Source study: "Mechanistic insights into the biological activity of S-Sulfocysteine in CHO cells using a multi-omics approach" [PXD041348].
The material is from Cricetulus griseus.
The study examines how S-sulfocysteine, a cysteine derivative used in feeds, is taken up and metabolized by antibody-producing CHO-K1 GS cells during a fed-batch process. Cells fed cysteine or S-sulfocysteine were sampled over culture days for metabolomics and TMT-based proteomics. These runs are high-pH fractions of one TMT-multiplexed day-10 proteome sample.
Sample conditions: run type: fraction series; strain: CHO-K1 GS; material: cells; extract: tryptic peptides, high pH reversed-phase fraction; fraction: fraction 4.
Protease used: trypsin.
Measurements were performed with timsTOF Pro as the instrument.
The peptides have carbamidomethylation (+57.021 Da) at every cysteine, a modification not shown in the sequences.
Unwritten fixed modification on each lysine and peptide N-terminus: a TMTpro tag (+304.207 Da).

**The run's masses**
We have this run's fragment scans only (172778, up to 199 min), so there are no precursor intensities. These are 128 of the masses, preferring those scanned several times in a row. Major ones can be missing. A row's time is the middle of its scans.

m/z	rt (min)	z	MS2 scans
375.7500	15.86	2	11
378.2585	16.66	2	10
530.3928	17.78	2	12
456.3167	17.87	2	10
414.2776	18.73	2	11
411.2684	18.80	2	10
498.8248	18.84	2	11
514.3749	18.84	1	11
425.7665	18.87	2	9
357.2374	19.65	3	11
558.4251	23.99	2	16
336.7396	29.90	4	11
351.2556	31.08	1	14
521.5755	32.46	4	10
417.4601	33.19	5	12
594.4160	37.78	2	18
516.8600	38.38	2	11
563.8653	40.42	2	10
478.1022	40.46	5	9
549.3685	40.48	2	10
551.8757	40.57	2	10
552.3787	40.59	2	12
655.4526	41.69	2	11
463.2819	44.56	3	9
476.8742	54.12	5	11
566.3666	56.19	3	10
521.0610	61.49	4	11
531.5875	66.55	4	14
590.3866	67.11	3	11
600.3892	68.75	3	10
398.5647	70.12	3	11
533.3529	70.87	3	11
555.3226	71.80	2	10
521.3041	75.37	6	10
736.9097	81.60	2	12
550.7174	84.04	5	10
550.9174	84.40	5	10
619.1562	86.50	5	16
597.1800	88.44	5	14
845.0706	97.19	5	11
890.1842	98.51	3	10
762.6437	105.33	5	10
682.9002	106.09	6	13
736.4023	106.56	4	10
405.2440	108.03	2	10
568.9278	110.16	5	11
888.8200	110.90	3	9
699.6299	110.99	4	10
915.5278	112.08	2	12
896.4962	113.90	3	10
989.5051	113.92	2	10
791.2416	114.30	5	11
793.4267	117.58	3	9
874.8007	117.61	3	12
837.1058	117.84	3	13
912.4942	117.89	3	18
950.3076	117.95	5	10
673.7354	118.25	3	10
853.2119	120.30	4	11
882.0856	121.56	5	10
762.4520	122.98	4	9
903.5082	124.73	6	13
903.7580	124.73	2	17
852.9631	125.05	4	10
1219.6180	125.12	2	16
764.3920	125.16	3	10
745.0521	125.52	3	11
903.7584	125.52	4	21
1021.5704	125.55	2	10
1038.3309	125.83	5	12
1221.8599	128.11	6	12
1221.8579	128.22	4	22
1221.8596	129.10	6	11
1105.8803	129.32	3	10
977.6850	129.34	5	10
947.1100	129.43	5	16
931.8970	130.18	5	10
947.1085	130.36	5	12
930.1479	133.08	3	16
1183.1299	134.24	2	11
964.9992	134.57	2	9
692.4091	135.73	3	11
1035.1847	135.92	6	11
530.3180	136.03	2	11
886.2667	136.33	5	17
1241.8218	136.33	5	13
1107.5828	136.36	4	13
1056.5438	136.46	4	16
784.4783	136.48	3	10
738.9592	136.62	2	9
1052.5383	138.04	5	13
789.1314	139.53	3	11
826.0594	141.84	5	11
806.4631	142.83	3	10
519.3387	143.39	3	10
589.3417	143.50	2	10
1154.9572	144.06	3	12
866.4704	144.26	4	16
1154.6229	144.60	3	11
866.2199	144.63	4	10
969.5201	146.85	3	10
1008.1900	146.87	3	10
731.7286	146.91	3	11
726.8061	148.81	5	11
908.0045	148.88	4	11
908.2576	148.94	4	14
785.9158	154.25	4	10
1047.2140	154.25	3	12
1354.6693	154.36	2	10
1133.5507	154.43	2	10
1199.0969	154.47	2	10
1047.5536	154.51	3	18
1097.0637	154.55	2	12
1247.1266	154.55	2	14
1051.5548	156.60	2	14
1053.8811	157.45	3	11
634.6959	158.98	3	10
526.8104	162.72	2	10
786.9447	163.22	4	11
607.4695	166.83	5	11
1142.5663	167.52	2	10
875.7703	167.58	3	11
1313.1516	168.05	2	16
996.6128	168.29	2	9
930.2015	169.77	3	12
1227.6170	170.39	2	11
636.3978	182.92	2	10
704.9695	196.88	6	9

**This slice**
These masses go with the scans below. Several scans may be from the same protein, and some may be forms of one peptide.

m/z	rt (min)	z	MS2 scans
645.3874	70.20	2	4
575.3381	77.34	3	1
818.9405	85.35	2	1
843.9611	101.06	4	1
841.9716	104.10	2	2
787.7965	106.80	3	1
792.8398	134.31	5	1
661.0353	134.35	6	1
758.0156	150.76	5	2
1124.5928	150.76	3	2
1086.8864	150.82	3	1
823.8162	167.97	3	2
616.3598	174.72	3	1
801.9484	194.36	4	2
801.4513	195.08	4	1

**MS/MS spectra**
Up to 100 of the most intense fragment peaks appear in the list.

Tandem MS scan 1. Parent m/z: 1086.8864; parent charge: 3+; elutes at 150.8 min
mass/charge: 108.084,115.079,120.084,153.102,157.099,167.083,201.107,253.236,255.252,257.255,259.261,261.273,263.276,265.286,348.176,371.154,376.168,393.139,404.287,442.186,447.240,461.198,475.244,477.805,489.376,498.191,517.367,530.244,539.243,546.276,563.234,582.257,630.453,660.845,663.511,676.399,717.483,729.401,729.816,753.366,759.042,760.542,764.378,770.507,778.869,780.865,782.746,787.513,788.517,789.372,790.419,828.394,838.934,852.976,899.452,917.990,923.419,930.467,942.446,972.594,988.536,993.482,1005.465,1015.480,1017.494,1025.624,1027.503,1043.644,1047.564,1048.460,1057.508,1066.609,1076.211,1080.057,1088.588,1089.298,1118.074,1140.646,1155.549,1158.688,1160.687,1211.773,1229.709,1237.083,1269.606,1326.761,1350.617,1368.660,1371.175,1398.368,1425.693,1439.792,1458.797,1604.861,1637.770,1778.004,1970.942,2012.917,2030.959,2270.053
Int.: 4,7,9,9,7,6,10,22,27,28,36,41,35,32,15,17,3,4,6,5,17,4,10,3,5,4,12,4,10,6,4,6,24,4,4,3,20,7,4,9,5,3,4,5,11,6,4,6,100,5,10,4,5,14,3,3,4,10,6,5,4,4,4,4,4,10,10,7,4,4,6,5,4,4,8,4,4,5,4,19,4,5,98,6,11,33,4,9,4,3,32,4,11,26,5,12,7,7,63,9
Ranked matches:
#1 VILSAPSADAPMFVM(ox)GVNHDKYANS - 85%
From: a variant or close relative of Glyceraldehyde-3-phosphate dehydrogenase (GAPDH, P17244)
Peak labels:
371.154 → PSAD internal
376.168 → PMF internal
404.287 → b1
489.376 → a2
517.367 → b2
539.243 → PSADAP internal
630.453 → b3
717.483 → b4
770.507 → b5-H2O
788.517 → b5
972.594 → b7
1015.480 → y15 2+
1025.624 → b8-H2O
1043.644 → b8
1140.646 → b9-H2O
1158.688 → b9
1229.709 → b10
1326.761 → b11
1439.792 → b12-H2O
1604.861 → b13
1637.770 → y12-NH3
2012.917 → y15-NH3
2270.053 → y18-NH3

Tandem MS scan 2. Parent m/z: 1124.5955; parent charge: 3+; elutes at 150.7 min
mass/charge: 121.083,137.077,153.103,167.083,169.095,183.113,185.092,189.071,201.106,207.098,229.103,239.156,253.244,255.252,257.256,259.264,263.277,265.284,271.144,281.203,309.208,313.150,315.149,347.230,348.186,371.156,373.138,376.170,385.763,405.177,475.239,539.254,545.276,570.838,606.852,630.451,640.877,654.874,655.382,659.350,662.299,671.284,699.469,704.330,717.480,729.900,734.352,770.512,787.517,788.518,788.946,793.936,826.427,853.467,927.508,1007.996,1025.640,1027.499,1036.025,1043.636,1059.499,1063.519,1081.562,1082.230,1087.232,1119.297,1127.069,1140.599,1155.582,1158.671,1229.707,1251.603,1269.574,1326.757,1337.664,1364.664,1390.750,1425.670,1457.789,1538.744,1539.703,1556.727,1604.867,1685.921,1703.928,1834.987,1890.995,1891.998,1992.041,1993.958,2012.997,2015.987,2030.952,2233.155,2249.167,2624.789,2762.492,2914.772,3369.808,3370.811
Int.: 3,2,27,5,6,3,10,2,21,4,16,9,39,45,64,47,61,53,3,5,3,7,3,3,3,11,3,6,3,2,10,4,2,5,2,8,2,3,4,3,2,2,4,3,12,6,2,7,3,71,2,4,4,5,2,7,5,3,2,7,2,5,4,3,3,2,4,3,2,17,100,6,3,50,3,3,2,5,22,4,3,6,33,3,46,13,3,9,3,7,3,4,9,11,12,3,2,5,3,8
Relative to scan 1, the neutral mass is about 113.13 Da heavier. Shared peaks include that scan's b3, b4, b5, b8, b9, b10, b11 and b13.
Ranked matches:
#1 VILSAPSADAPMFVM(ox)GVNHDKYANSL - 70%
#2 VILSAPSADAPMFVMGVNH(ox)DKYANSL - 20%
Positional isomers that this scan does not fully resolve.
From: a variant or close relative of Glyceraldehyde-3-phosphate dehydrogenase (GAPDH, P17244)
Peak labels, taking the likeliest candidate:
371.156 → PSAD internal
376.170 → PMF internal
475.239 → PMFV internal
630.451 → b3
699.469 → b4-H2O
717.480 → b4
770.512 → b5-H2O
788.518 → b5
1025.640 → b8-H2O
1043.636 → b8
1063.519 → y16-NH3 2+
1158.671 → b9
1229.707 → b10
1326.757 → b11
1457.789 → b12
1604.867 → b13
1685.921 → b14-H2O
1703.928 → b14

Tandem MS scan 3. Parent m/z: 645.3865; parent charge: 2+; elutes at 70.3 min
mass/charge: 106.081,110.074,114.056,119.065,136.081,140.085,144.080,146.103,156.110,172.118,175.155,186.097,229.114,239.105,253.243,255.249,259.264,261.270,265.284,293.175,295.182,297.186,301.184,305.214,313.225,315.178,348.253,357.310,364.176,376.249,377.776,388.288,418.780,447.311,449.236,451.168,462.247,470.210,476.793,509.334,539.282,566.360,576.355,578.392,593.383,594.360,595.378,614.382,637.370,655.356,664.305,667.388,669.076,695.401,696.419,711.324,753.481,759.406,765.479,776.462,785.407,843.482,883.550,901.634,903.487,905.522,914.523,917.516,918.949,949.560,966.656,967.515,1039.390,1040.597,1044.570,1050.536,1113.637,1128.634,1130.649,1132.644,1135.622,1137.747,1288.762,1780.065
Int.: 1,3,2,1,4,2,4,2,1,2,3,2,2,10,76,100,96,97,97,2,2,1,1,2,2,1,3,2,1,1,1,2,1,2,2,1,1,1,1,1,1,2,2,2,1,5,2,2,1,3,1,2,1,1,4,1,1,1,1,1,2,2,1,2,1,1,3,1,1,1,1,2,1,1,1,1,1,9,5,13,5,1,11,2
Ranked matches:
#1 AAFTSGK - 90%
From: Glyceraldehyde-3-phosphate dehydrogenase (GAPDH, P17244)
Peak labels:
305.214 → intact tag
348.253 → a1
376.249 → b1
566.360 → a3
576.355 → b3-H2O
594.360 → b3
595.378 → y3
695.401 → b4
696.419 → y4
843.482 → y5
914.523 → y6

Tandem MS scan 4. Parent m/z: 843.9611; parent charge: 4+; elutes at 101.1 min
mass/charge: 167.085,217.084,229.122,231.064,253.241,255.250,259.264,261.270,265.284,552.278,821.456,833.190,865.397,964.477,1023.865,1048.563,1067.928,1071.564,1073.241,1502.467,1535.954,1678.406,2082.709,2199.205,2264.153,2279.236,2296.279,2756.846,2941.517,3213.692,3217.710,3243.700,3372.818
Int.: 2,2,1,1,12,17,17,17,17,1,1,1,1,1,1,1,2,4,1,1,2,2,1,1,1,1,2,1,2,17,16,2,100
Ranked matches:
#1 SCPSEVLVCTTSPDRPGPPTRPLIK - 60%
From: Fibronectin type III domain-containing protein 3B (Fndc3b, A0A8C2MAR2), if the peptide is right
Peak labels:
552.278 → b2
865.397 → b5
964.477 → b6
1535.954 → y11
2279.236 → y18-NH3
2296.279 → y18
3372.818 → p

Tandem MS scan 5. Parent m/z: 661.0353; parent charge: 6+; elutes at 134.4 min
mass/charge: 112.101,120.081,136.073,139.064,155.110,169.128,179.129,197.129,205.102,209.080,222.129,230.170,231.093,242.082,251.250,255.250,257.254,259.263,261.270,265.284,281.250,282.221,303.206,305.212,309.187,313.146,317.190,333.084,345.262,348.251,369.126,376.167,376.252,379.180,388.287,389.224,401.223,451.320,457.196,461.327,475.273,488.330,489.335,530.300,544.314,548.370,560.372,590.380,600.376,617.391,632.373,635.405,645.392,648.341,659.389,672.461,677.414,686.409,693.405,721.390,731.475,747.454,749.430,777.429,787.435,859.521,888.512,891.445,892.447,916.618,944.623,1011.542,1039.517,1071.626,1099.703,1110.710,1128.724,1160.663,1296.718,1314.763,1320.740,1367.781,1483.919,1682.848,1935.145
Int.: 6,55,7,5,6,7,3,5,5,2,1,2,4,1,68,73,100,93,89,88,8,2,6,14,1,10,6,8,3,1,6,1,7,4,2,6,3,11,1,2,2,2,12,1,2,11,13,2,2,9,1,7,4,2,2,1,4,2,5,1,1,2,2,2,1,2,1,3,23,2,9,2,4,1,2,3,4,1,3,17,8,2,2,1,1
Ranked matches:
#1 RVILSAPSADAPMFVM(ox)GVNHDKYANSLK picked at isotope +1 - 20%
#2 RVILSAPSADAPM(ox)FVMGVNHDKYANSLK picked at isotope +1 - 20%
Positional isomers that this scan does not fully resolve.
From: a variant or close relative of Glyceraldehyde-3-phosphate dehydrogenase (GAPDH, P17244), if the peptide is right
Peak labels, taking the likeliest candidate:
120.081 → Imm-F
136.073 → Imm-Y
305.212 → intact tag
451.320 → y1
600.376 → b9 2+
693.405 → b11 2+
944.623 → b6
1110.710 → b8-H2O
1128.724 → b8
1314.763 → b10
1367.781 → b11-H2O

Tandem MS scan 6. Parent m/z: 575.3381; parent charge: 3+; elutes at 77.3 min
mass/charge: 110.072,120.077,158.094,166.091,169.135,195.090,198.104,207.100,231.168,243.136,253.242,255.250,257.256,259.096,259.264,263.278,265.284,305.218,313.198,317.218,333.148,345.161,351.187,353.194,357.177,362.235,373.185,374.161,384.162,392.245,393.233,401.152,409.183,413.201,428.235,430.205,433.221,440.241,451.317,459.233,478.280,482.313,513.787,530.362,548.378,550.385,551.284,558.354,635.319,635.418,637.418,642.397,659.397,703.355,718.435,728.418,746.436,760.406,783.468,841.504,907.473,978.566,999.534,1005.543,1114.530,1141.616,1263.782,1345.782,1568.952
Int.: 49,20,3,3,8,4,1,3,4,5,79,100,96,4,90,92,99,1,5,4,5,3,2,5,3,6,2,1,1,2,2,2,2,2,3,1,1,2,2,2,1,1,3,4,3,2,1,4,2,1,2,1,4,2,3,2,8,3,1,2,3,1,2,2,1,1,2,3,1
Ranked matches:
#1 GPVTSHGFSVK - 90%
From: Fibronectin type III domain-containing protein 3B (Fndc3b, A0A8C2MAR2)
Peak labels:
110.072 → Imm-H
362.235 → b1
451.317 → y1
530.362 → a3
550.385 → y2
558.354 → b3
637.418 → y3
659.397 → b4
718.435 → a5
728.418 → b5-H2O
746.436 → b5
841.504 → y5
978.566 → y6

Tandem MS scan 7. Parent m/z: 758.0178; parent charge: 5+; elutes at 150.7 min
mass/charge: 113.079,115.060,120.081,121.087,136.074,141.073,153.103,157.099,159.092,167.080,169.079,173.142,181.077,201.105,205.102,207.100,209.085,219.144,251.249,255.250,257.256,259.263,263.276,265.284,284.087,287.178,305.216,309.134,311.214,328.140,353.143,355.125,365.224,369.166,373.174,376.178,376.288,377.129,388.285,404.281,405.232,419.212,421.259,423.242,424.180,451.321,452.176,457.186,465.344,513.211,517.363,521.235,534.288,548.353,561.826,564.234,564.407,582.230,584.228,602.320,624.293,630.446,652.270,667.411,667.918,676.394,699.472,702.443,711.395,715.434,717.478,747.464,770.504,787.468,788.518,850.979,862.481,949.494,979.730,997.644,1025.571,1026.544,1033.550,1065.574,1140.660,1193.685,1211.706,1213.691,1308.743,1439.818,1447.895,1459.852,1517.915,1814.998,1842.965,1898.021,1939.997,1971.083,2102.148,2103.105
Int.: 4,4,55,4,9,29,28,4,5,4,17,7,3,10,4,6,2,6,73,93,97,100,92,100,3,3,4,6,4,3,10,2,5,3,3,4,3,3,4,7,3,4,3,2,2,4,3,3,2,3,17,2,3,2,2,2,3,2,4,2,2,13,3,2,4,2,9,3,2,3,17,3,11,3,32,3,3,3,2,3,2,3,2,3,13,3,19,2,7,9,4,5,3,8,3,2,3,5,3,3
Ranked matches: unassigned

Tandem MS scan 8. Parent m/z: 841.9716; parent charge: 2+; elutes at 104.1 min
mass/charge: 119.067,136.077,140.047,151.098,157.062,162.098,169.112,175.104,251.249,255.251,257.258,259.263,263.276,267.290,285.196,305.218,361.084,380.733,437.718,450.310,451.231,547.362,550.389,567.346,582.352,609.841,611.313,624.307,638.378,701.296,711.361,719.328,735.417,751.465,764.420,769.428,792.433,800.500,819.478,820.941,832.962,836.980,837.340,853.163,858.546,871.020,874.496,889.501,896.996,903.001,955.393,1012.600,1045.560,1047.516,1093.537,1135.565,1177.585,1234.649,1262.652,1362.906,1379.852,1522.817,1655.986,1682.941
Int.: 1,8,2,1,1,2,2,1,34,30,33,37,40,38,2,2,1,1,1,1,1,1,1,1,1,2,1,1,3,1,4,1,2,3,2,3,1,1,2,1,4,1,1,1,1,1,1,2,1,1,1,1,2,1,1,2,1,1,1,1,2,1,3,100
Ranked matches:
#1 VYAMYNSVK - 90%
From: Fibronectin type III domain-containing protein 3B (Fndc3b, A0A8C2MAR2)
Peak labels:
136.077 → Imm-Y
550.389 → y2
567.346 → b2
638.378 → b3
751.465 → y4
769.428 → b4
832.962 → p-H2O 2+
1045.560 → y6
1262.652 → y8-NH3
1682.941 → p

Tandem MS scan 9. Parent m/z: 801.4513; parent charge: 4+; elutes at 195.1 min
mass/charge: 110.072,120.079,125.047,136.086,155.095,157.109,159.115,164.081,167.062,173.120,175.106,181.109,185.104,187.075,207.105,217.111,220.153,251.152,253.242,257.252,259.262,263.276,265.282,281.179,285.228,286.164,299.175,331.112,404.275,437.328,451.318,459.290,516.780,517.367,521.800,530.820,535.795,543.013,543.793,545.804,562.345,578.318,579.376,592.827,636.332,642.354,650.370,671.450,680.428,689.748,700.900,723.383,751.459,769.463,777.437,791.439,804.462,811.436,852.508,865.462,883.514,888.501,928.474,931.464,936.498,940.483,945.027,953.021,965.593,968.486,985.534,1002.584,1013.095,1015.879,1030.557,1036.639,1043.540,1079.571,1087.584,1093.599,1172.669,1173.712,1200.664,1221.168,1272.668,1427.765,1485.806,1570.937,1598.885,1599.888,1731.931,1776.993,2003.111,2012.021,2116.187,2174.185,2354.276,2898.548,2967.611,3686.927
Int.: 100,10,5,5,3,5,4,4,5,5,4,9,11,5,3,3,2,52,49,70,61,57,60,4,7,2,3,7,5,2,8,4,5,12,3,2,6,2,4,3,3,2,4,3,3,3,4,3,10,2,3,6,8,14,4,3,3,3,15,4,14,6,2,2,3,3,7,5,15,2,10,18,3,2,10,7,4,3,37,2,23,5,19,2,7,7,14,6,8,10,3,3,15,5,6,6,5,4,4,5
Ranked matches:
#1 LIHDN(deam)LGIVEGLM(ox)TTVHAITATQK picked at isotope +2 - 70%
#2 LIHDNLGIVEGLM(ox)TTVHAITATQK picked at isotope +3 - 10%
#3 LIH(ox)DNLGIVEGLMTTVHAITATQK picked at isotope +3 - 10%
From: a variant or close relative of Glyceraldehyde-3-phosphate dehydrogenase (GAPDH, P17244)
Peak labels, taking the likeliest candidate:
110.072 → Imm-H
451.318 → y1
562.345 → y2-NH3
579.376 → y2
680.428 → y3
751.459 → y4
811.436 → y12 2+
852.508 → y5
965.593 → y6
1036.639 → y7
1200.664 → y20-H2O 2+

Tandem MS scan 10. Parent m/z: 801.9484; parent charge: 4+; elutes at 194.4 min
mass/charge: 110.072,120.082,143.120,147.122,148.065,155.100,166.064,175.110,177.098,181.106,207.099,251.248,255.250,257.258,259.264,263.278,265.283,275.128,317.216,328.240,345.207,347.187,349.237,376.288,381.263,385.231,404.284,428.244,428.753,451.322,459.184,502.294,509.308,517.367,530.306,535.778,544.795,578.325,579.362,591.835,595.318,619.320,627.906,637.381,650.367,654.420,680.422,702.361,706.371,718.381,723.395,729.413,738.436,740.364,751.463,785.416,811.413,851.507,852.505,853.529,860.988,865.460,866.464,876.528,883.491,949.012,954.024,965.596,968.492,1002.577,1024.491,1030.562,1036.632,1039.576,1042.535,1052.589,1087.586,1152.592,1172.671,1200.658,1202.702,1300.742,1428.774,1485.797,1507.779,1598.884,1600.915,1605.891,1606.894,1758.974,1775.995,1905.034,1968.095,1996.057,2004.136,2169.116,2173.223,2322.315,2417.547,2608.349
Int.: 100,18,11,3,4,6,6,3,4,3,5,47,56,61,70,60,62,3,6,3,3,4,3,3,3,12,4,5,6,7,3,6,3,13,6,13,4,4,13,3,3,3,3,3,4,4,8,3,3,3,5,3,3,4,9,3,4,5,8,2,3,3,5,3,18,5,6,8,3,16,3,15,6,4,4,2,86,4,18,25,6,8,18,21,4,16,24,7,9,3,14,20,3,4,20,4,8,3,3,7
Ranked matches:
#1 VIHDNFGIVEGLMTTVHAITATQK picked at isotope +1 - 90%
From: Glyceraldehyde-3-phosphate dehydrogenase (GAPDH, P17244)
Peak labels:
110.072 → Imm-H
120.082 → Imm-F
376.288 → a1
385.231 → b4 2+
404.284 → b1
451.322 → y1
517.367 → b2
535.778 → b7-NH3 2+
591.835 → b8-H2O 2+
650.367 → b9 2+
654.420 → b3
680.422 → y3
706.371 → b10-NH3 2+
723.395 → b17 3+
729.413 → y11-NH3 2+
751.463 → y4
852.505 → y5
865.460 → b13 2+
866.464 → b5-NH3
883.491 → b5
965.596 → y6
1002.577 → y16 2+
1030.562 → b6
1036.632 → y7
1087.586 → b7
1172.671 → a8
1200.658 → b8
1428.774 → b10
1485.797 → b11
1598.884 → b12
1605.891 → y12
1606.894 → y12 13C
1758.974 → y14-NH3
1775.995 → y14
1905.034 → y15
2004.136 → y16
2608.349 → b22-NH3

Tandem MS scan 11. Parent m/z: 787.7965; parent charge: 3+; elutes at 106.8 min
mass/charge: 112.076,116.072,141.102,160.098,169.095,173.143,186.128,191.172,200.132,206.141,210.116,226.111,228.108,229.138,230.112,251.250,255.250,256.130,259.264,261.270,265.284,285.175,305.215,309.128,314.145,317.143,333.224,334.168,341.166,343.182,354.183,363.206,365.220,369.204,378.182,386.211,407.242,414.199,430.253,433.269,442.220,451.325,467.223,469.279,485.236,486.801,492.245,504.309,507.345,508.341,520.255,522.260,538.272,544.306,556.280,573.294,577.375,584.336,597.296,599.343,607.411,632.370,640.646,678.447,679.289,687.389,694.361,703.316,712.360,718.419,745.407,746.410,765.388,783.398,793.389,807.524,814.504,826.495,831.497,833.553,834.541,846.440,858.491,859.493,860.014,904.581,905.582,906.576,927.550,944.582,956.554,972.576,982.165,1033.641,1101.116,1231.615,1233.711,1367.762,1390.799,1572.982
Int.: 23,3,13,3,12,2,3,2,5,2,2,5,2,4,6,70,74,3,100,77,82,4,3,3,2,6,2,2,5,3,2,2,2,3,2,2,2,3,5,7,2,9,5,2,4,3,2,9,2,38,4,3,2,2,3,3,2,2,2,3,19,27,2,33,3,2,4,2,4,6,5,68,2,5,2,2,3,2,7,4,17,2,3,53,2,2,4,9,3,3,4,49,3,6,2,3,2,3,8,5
Ranked matches:
#1 GAAQNIIPASTGAARAVGK - 99%
From: a variant or close relative of Glyceraldehyde-3-phosphate dehydrogenase (GAPDH, P17244)
Peak labels:
230.112 → TGA internal
256.130 → PAS internal
305.215 → intact tag
314.145 → AQN internal
317.143 → ASTG internal
414.199 → PASTG internal
433.269 → b2
469.279 → QNII internal
485.236 → PASTGA internal
504.309 → b3
508.341 → y2
607.411 → y3
632.370 → b4
678.447 → y4
718.419 → a5
746.410 → b5
831.497 → a6
834.541 → y5
859.493 → b6
905.582 → y6
944.582 → a7
956.554 → y17-NH3 2+
972.576 → b7
1033.641 → y8
1367.762 → b12-H2O

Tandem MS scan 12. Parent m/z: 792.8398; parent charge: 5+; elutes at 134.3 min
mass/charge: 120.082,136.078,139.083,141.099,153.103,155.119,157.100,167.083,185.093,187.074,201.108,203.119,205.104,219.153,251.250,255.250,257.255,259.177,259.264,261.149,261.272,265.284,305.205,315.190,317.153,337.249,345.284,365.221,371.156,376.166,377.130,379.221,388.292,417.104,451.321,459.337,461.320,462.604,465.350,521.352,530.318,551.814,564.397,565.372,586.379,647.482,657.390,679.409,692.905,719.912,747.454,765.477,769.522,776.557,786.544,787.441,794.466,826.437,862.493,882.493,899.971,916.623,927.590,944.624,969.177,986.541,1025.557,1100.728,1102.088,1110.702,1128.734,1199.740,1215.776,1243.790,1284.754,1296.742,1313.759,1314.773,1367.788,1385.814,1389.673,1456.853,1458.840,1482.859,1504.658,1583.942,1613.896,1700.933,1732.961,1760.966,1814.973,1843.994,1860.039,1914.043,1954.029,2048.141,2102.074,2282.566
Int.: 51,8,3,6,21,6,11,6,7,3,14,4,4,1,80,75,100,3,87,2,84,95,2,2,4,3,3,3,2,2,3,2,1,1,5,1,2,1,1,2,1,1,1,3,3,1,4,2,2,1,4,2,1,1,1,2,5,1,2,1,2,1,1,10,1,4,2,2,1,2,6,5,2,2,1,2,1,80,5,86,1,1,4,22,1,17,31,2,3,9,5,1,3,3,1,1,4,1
Ranked matches:
#1 RVILSAPSADAPMFVM(ox)GVNHDKYANSLK - 90%
From: a variant or close relative of Glyceraldehyde-3-phosphate dehydrogenase (GAPDH, P17244)
Peak labels:
120.082 → Imm-F
136.078 → Imm-Y
371.156 → PSAD internal
376.166 → PMF internal
451.321 → y1
461.320 → b1
564.397 → y2
747.454 → y4-H2O
765.477 → y4
769.522 → b4-NH3
786.544 → b4
916.623 → a6
927.590 → b6-NH3
944.624 → b6
1110.702 → b8-H2O
1199.740 → b9
1296.742 → b10-H2O
1314.773 → b10
1367.788 → b11-H2O
1385.814 → b11
1482.859 → b12
1613.896 → b13
1760.966 → b14
1860.039 → b15

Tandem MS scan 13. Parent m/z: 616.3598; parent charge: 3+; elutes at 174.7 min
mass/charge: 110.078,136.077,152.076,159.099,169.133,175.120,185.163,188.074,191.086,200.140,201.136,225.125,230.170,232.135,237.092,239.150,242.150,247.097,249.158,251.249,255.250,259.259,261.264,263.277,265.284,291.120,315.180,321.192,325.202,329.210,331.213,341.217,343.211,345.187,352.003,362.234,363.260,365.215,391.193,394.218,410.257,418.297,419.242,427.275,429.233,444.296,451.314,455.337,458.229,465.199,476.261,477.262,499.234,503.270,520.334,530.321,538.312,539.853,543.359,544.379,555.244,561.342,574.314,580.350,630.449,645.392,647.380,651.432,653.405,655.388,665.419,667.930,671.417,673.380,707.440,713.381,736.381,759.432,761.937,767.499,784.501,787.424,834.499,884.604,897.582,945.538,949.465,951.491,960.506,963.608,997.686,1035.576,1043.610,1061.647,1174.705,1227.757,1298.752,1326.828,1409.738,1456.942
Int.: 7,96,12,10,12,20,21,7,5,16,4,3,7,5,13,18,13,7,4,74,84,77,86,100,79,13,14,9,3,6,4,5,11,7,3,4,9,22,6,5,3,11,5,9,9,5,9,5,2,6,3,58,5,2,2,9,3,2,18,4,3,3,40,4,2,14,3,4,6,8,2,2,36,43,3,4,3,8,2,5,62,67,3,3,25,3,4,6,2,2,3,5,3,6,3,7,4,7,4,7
Ranked matches:
#1 GDPVNYILQVLVGR - 99%
From: Fibronectin type III domain-containing protein 3B (Fndc3b, A0A8C2MAR2)
Peak labels:
136.077 → Imm-Y
175.120 → y1
341.217 → LQV internal
362.234 → b1
391.193 → NYI internal
444.296 → y4
477.262 → b2
543.359 → y5
574.314 → b3
671.417 → y6
673.380 → b4
759.432 → a5
784.501 → y7
787.424 → b5
897.582 → y8
1043.610 → y9-NH3
1174.705 → y10

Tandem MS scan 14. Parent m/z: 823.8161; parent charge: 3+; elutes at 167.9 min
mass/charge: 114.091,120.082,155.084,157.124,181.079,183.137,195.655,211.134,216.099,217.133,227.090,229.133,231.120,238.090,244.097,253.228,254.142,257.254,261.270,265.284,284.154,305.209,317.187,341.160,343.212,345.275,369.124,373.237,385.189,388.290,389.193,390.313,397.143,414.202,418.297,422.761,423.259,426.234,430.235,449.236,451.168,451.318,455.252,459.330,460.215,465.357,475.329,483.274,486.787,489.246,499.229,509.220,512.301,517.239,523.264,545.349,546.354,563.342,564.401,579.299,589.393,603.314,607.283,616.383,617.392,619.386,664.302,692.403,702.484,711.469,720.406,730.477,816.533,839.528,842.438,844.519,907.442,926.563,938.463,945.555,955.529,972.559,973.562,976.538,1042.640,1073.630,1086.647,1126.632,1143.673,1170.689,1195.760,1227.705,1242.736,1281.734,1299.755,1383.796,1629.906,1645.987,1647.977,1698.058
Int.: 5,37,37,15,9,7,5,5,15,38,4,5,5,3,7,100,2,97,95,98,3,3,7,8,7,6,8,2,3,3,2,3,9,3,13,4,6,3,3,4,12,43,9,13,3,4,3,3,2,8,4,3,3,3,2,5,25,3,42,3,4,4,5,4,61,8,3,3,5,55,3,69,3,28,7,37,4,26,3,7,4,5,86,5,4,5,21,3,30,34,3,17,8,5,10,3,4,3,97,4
Ranked matches:
#1 IQAINEIGVGPFSQFIK - 99%
From: Fibronectin type III domain-containing protein 3B (Fndc3b, A0A8C2MAR2)
Peak labels:
120.082 → Imm-F
216.099 → SQ internal
418.297 → b1
451.318 → y1
460.215 → PFSQ internal
546.354 → b2
564.401 → y2
589.393 → a3
607.283 → PFSQF internal
617.392 → b3
692.403 → y10 2+
702.484 → a4
711.469 → y3
730.477 → b4
839.528 → y4
844.519 → b5
926.563 → y5
973.562 → b6
1073.630 → y6
1086.647 → b7
1126.632 → b8-NH3
1143.673 → b8
1170.689 → y7
1227.705 → y8
1242.736 → b9
1281.734 → b10-H2O
1299.755 → b10
1383.796 → y10

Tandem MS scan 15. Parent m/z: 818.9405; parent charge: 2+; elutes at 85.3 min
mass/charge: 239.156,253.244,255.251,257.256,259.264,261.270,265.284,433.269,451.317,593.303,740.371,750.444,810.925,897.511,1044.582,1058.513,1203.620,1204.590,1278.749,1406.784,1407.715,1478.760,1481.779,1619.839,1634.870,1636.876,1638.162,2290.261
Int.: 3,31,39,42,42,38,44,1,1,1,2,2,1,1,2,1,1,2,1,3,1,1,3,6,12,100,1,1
Ranked matches:
#1 QCFFGNQK - 90%
From: Fibronectin type III domain-containing protein 3B (Fndc3b, A0A8C2MAR2)
Peak labels:
433.269 → b1
451.317 → y1
593.303 → b2
740.371 → b3
750.444 → y4
897.511 → y5
1044.582 → y6
1058.513 → b6
1204.590 → y7
1636.876 → p

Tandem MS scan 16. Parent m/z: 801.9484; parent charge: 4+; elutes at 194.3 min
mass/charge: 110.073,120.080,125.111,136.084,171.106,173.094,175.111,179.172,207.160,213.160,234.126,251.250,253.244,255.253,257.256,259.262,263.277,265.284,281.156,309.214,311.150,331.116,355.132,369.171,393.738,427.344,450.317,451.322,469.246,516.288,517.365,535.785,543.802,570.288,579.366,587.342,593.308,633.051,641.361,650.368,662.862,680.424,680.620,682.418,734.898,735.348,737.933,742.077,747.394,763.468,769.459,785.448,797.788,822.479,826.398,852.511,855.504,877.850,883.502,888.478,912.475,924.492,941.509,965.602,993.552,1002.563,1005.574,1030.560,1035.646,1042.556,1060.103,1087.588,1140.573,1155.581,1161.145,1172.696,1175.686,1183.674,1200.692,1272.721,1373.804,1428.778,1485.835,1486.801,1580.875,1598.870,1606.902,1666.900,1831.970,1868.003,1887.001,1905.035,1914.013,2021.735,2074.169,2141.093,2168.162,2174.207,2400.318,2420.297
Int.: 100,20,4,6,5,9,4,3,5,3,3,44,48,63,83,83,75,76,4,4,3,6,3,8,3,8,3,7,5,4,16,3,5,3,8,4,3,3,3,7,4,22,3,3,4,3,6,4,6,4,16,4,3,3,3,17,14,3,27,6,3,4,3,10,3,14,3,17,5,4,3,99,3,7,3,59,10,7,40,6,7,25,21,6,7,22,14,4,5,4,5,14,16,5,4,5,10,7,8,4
Ranked matches:
#1 VIHDNFGIVEGLMTTVHAITATQK picked at isotope +1 - 90%
From: Glyceraldehyde-3-phosphate dehydrogenase (GAPDH, P17244)
Peak labels:
110.073 → Imm-H
120.080 → Imm-F
451.322 → y1
517.365 → b2
535.785 → b7-NH3 2+
587.342 → y8 2+
641.361 → b9-H2O 2+
650.368 → b9 2+
680.424 → y3
734.898 → b11-NH3 2+
737.933 → y11 2+
769.459 → b4
852.511 → y5
855.504 → a5
883.502 → b5
965.602 → y6
993.552 → y16-H2O 2+
1002.563 → y16 2+
1030.560 → b6
1087.588 → b7
1161.145 → y19 2+
1200.692 → b8
1373.804 → y10
1428.778 → b10
1580.875 → b12-H2O
1598.870 → b12
1887.001 → y15-H2O
1905.035 → y15
1914.013 → b15-H2O
2168.162 → b17
2174.207 → y18

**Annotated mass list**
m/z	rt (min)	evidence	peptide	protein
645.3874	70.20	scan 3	AAFTSGK	GAPDH
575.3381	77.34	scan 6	GPVTSHGFSVK	Fndc3b
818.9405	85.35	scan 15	QCFFGNQK	Fndc3b
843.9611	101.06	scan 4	SCPSEVLVCTTSPDRPGPPTRPLIK (uncertain)	Fndc3b, if the peptide is right
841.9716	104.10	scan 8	VYAMYNSVK	Fndc3b
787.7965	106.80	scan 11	GAAQNIIPASTGAARAVGK	a variant or close relative of GAPDH
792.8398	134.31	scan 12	RVILSAPSADAPMFVM(ox)GVNHDKYANSLK	a variant or close relative of GAPDH
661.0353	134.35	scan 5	RVILSAPSADAPMFVM(ox)GVNHDKYANSLK picked at isotope +1 (only a guess)	a variant or close relative of GAPDH, if the peptide is right
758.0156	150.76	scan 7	no label	-
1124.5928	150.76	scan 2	VILSAPSADAPMFVM(ox)GVNHDKYANSL (site uncertain)	a variant or close relative of GAPDH
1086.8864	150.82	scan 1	VILSAPSADAPMFVM(ox)GVNHDKYANS	a variant or close relative of GAPDH
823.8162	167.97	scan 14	IQAINEIGVGPFSQFIK	Fndc3b
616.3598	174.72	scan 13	GDPVNYILQVLVGR	Fndc3b
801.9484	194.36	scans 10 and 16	VIHDNFGIVEGLMTTVHAITATQK picked at isotope +1	GAPDH
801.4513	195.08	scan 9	LIHDN(deam)LGIVEGLM(ox)TTVHAITATQK picked at isotope +2 (modification uncertain)	a variant or close relative of GAPDH

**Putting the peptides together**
- Scans 1, 2, 3, 9, 10, 11, 12 and 16: 7 peptides of Glyceraldehyde-3-phosphate dehydrogenase (GAPDH, P17244) or of its close relatives. Scan 5 may belong here too.
- Scans 6, 8, 13, 14 and 15: 5 peptides of Fibronectin type III domain-containing protein 3B (Fndc3b, A0A8C2MAR2). These scans cover residues 358-366, 430-437, 585-595, 938-954 and 1085-1098 of its 1207 residues. Scan 4 may belong here too.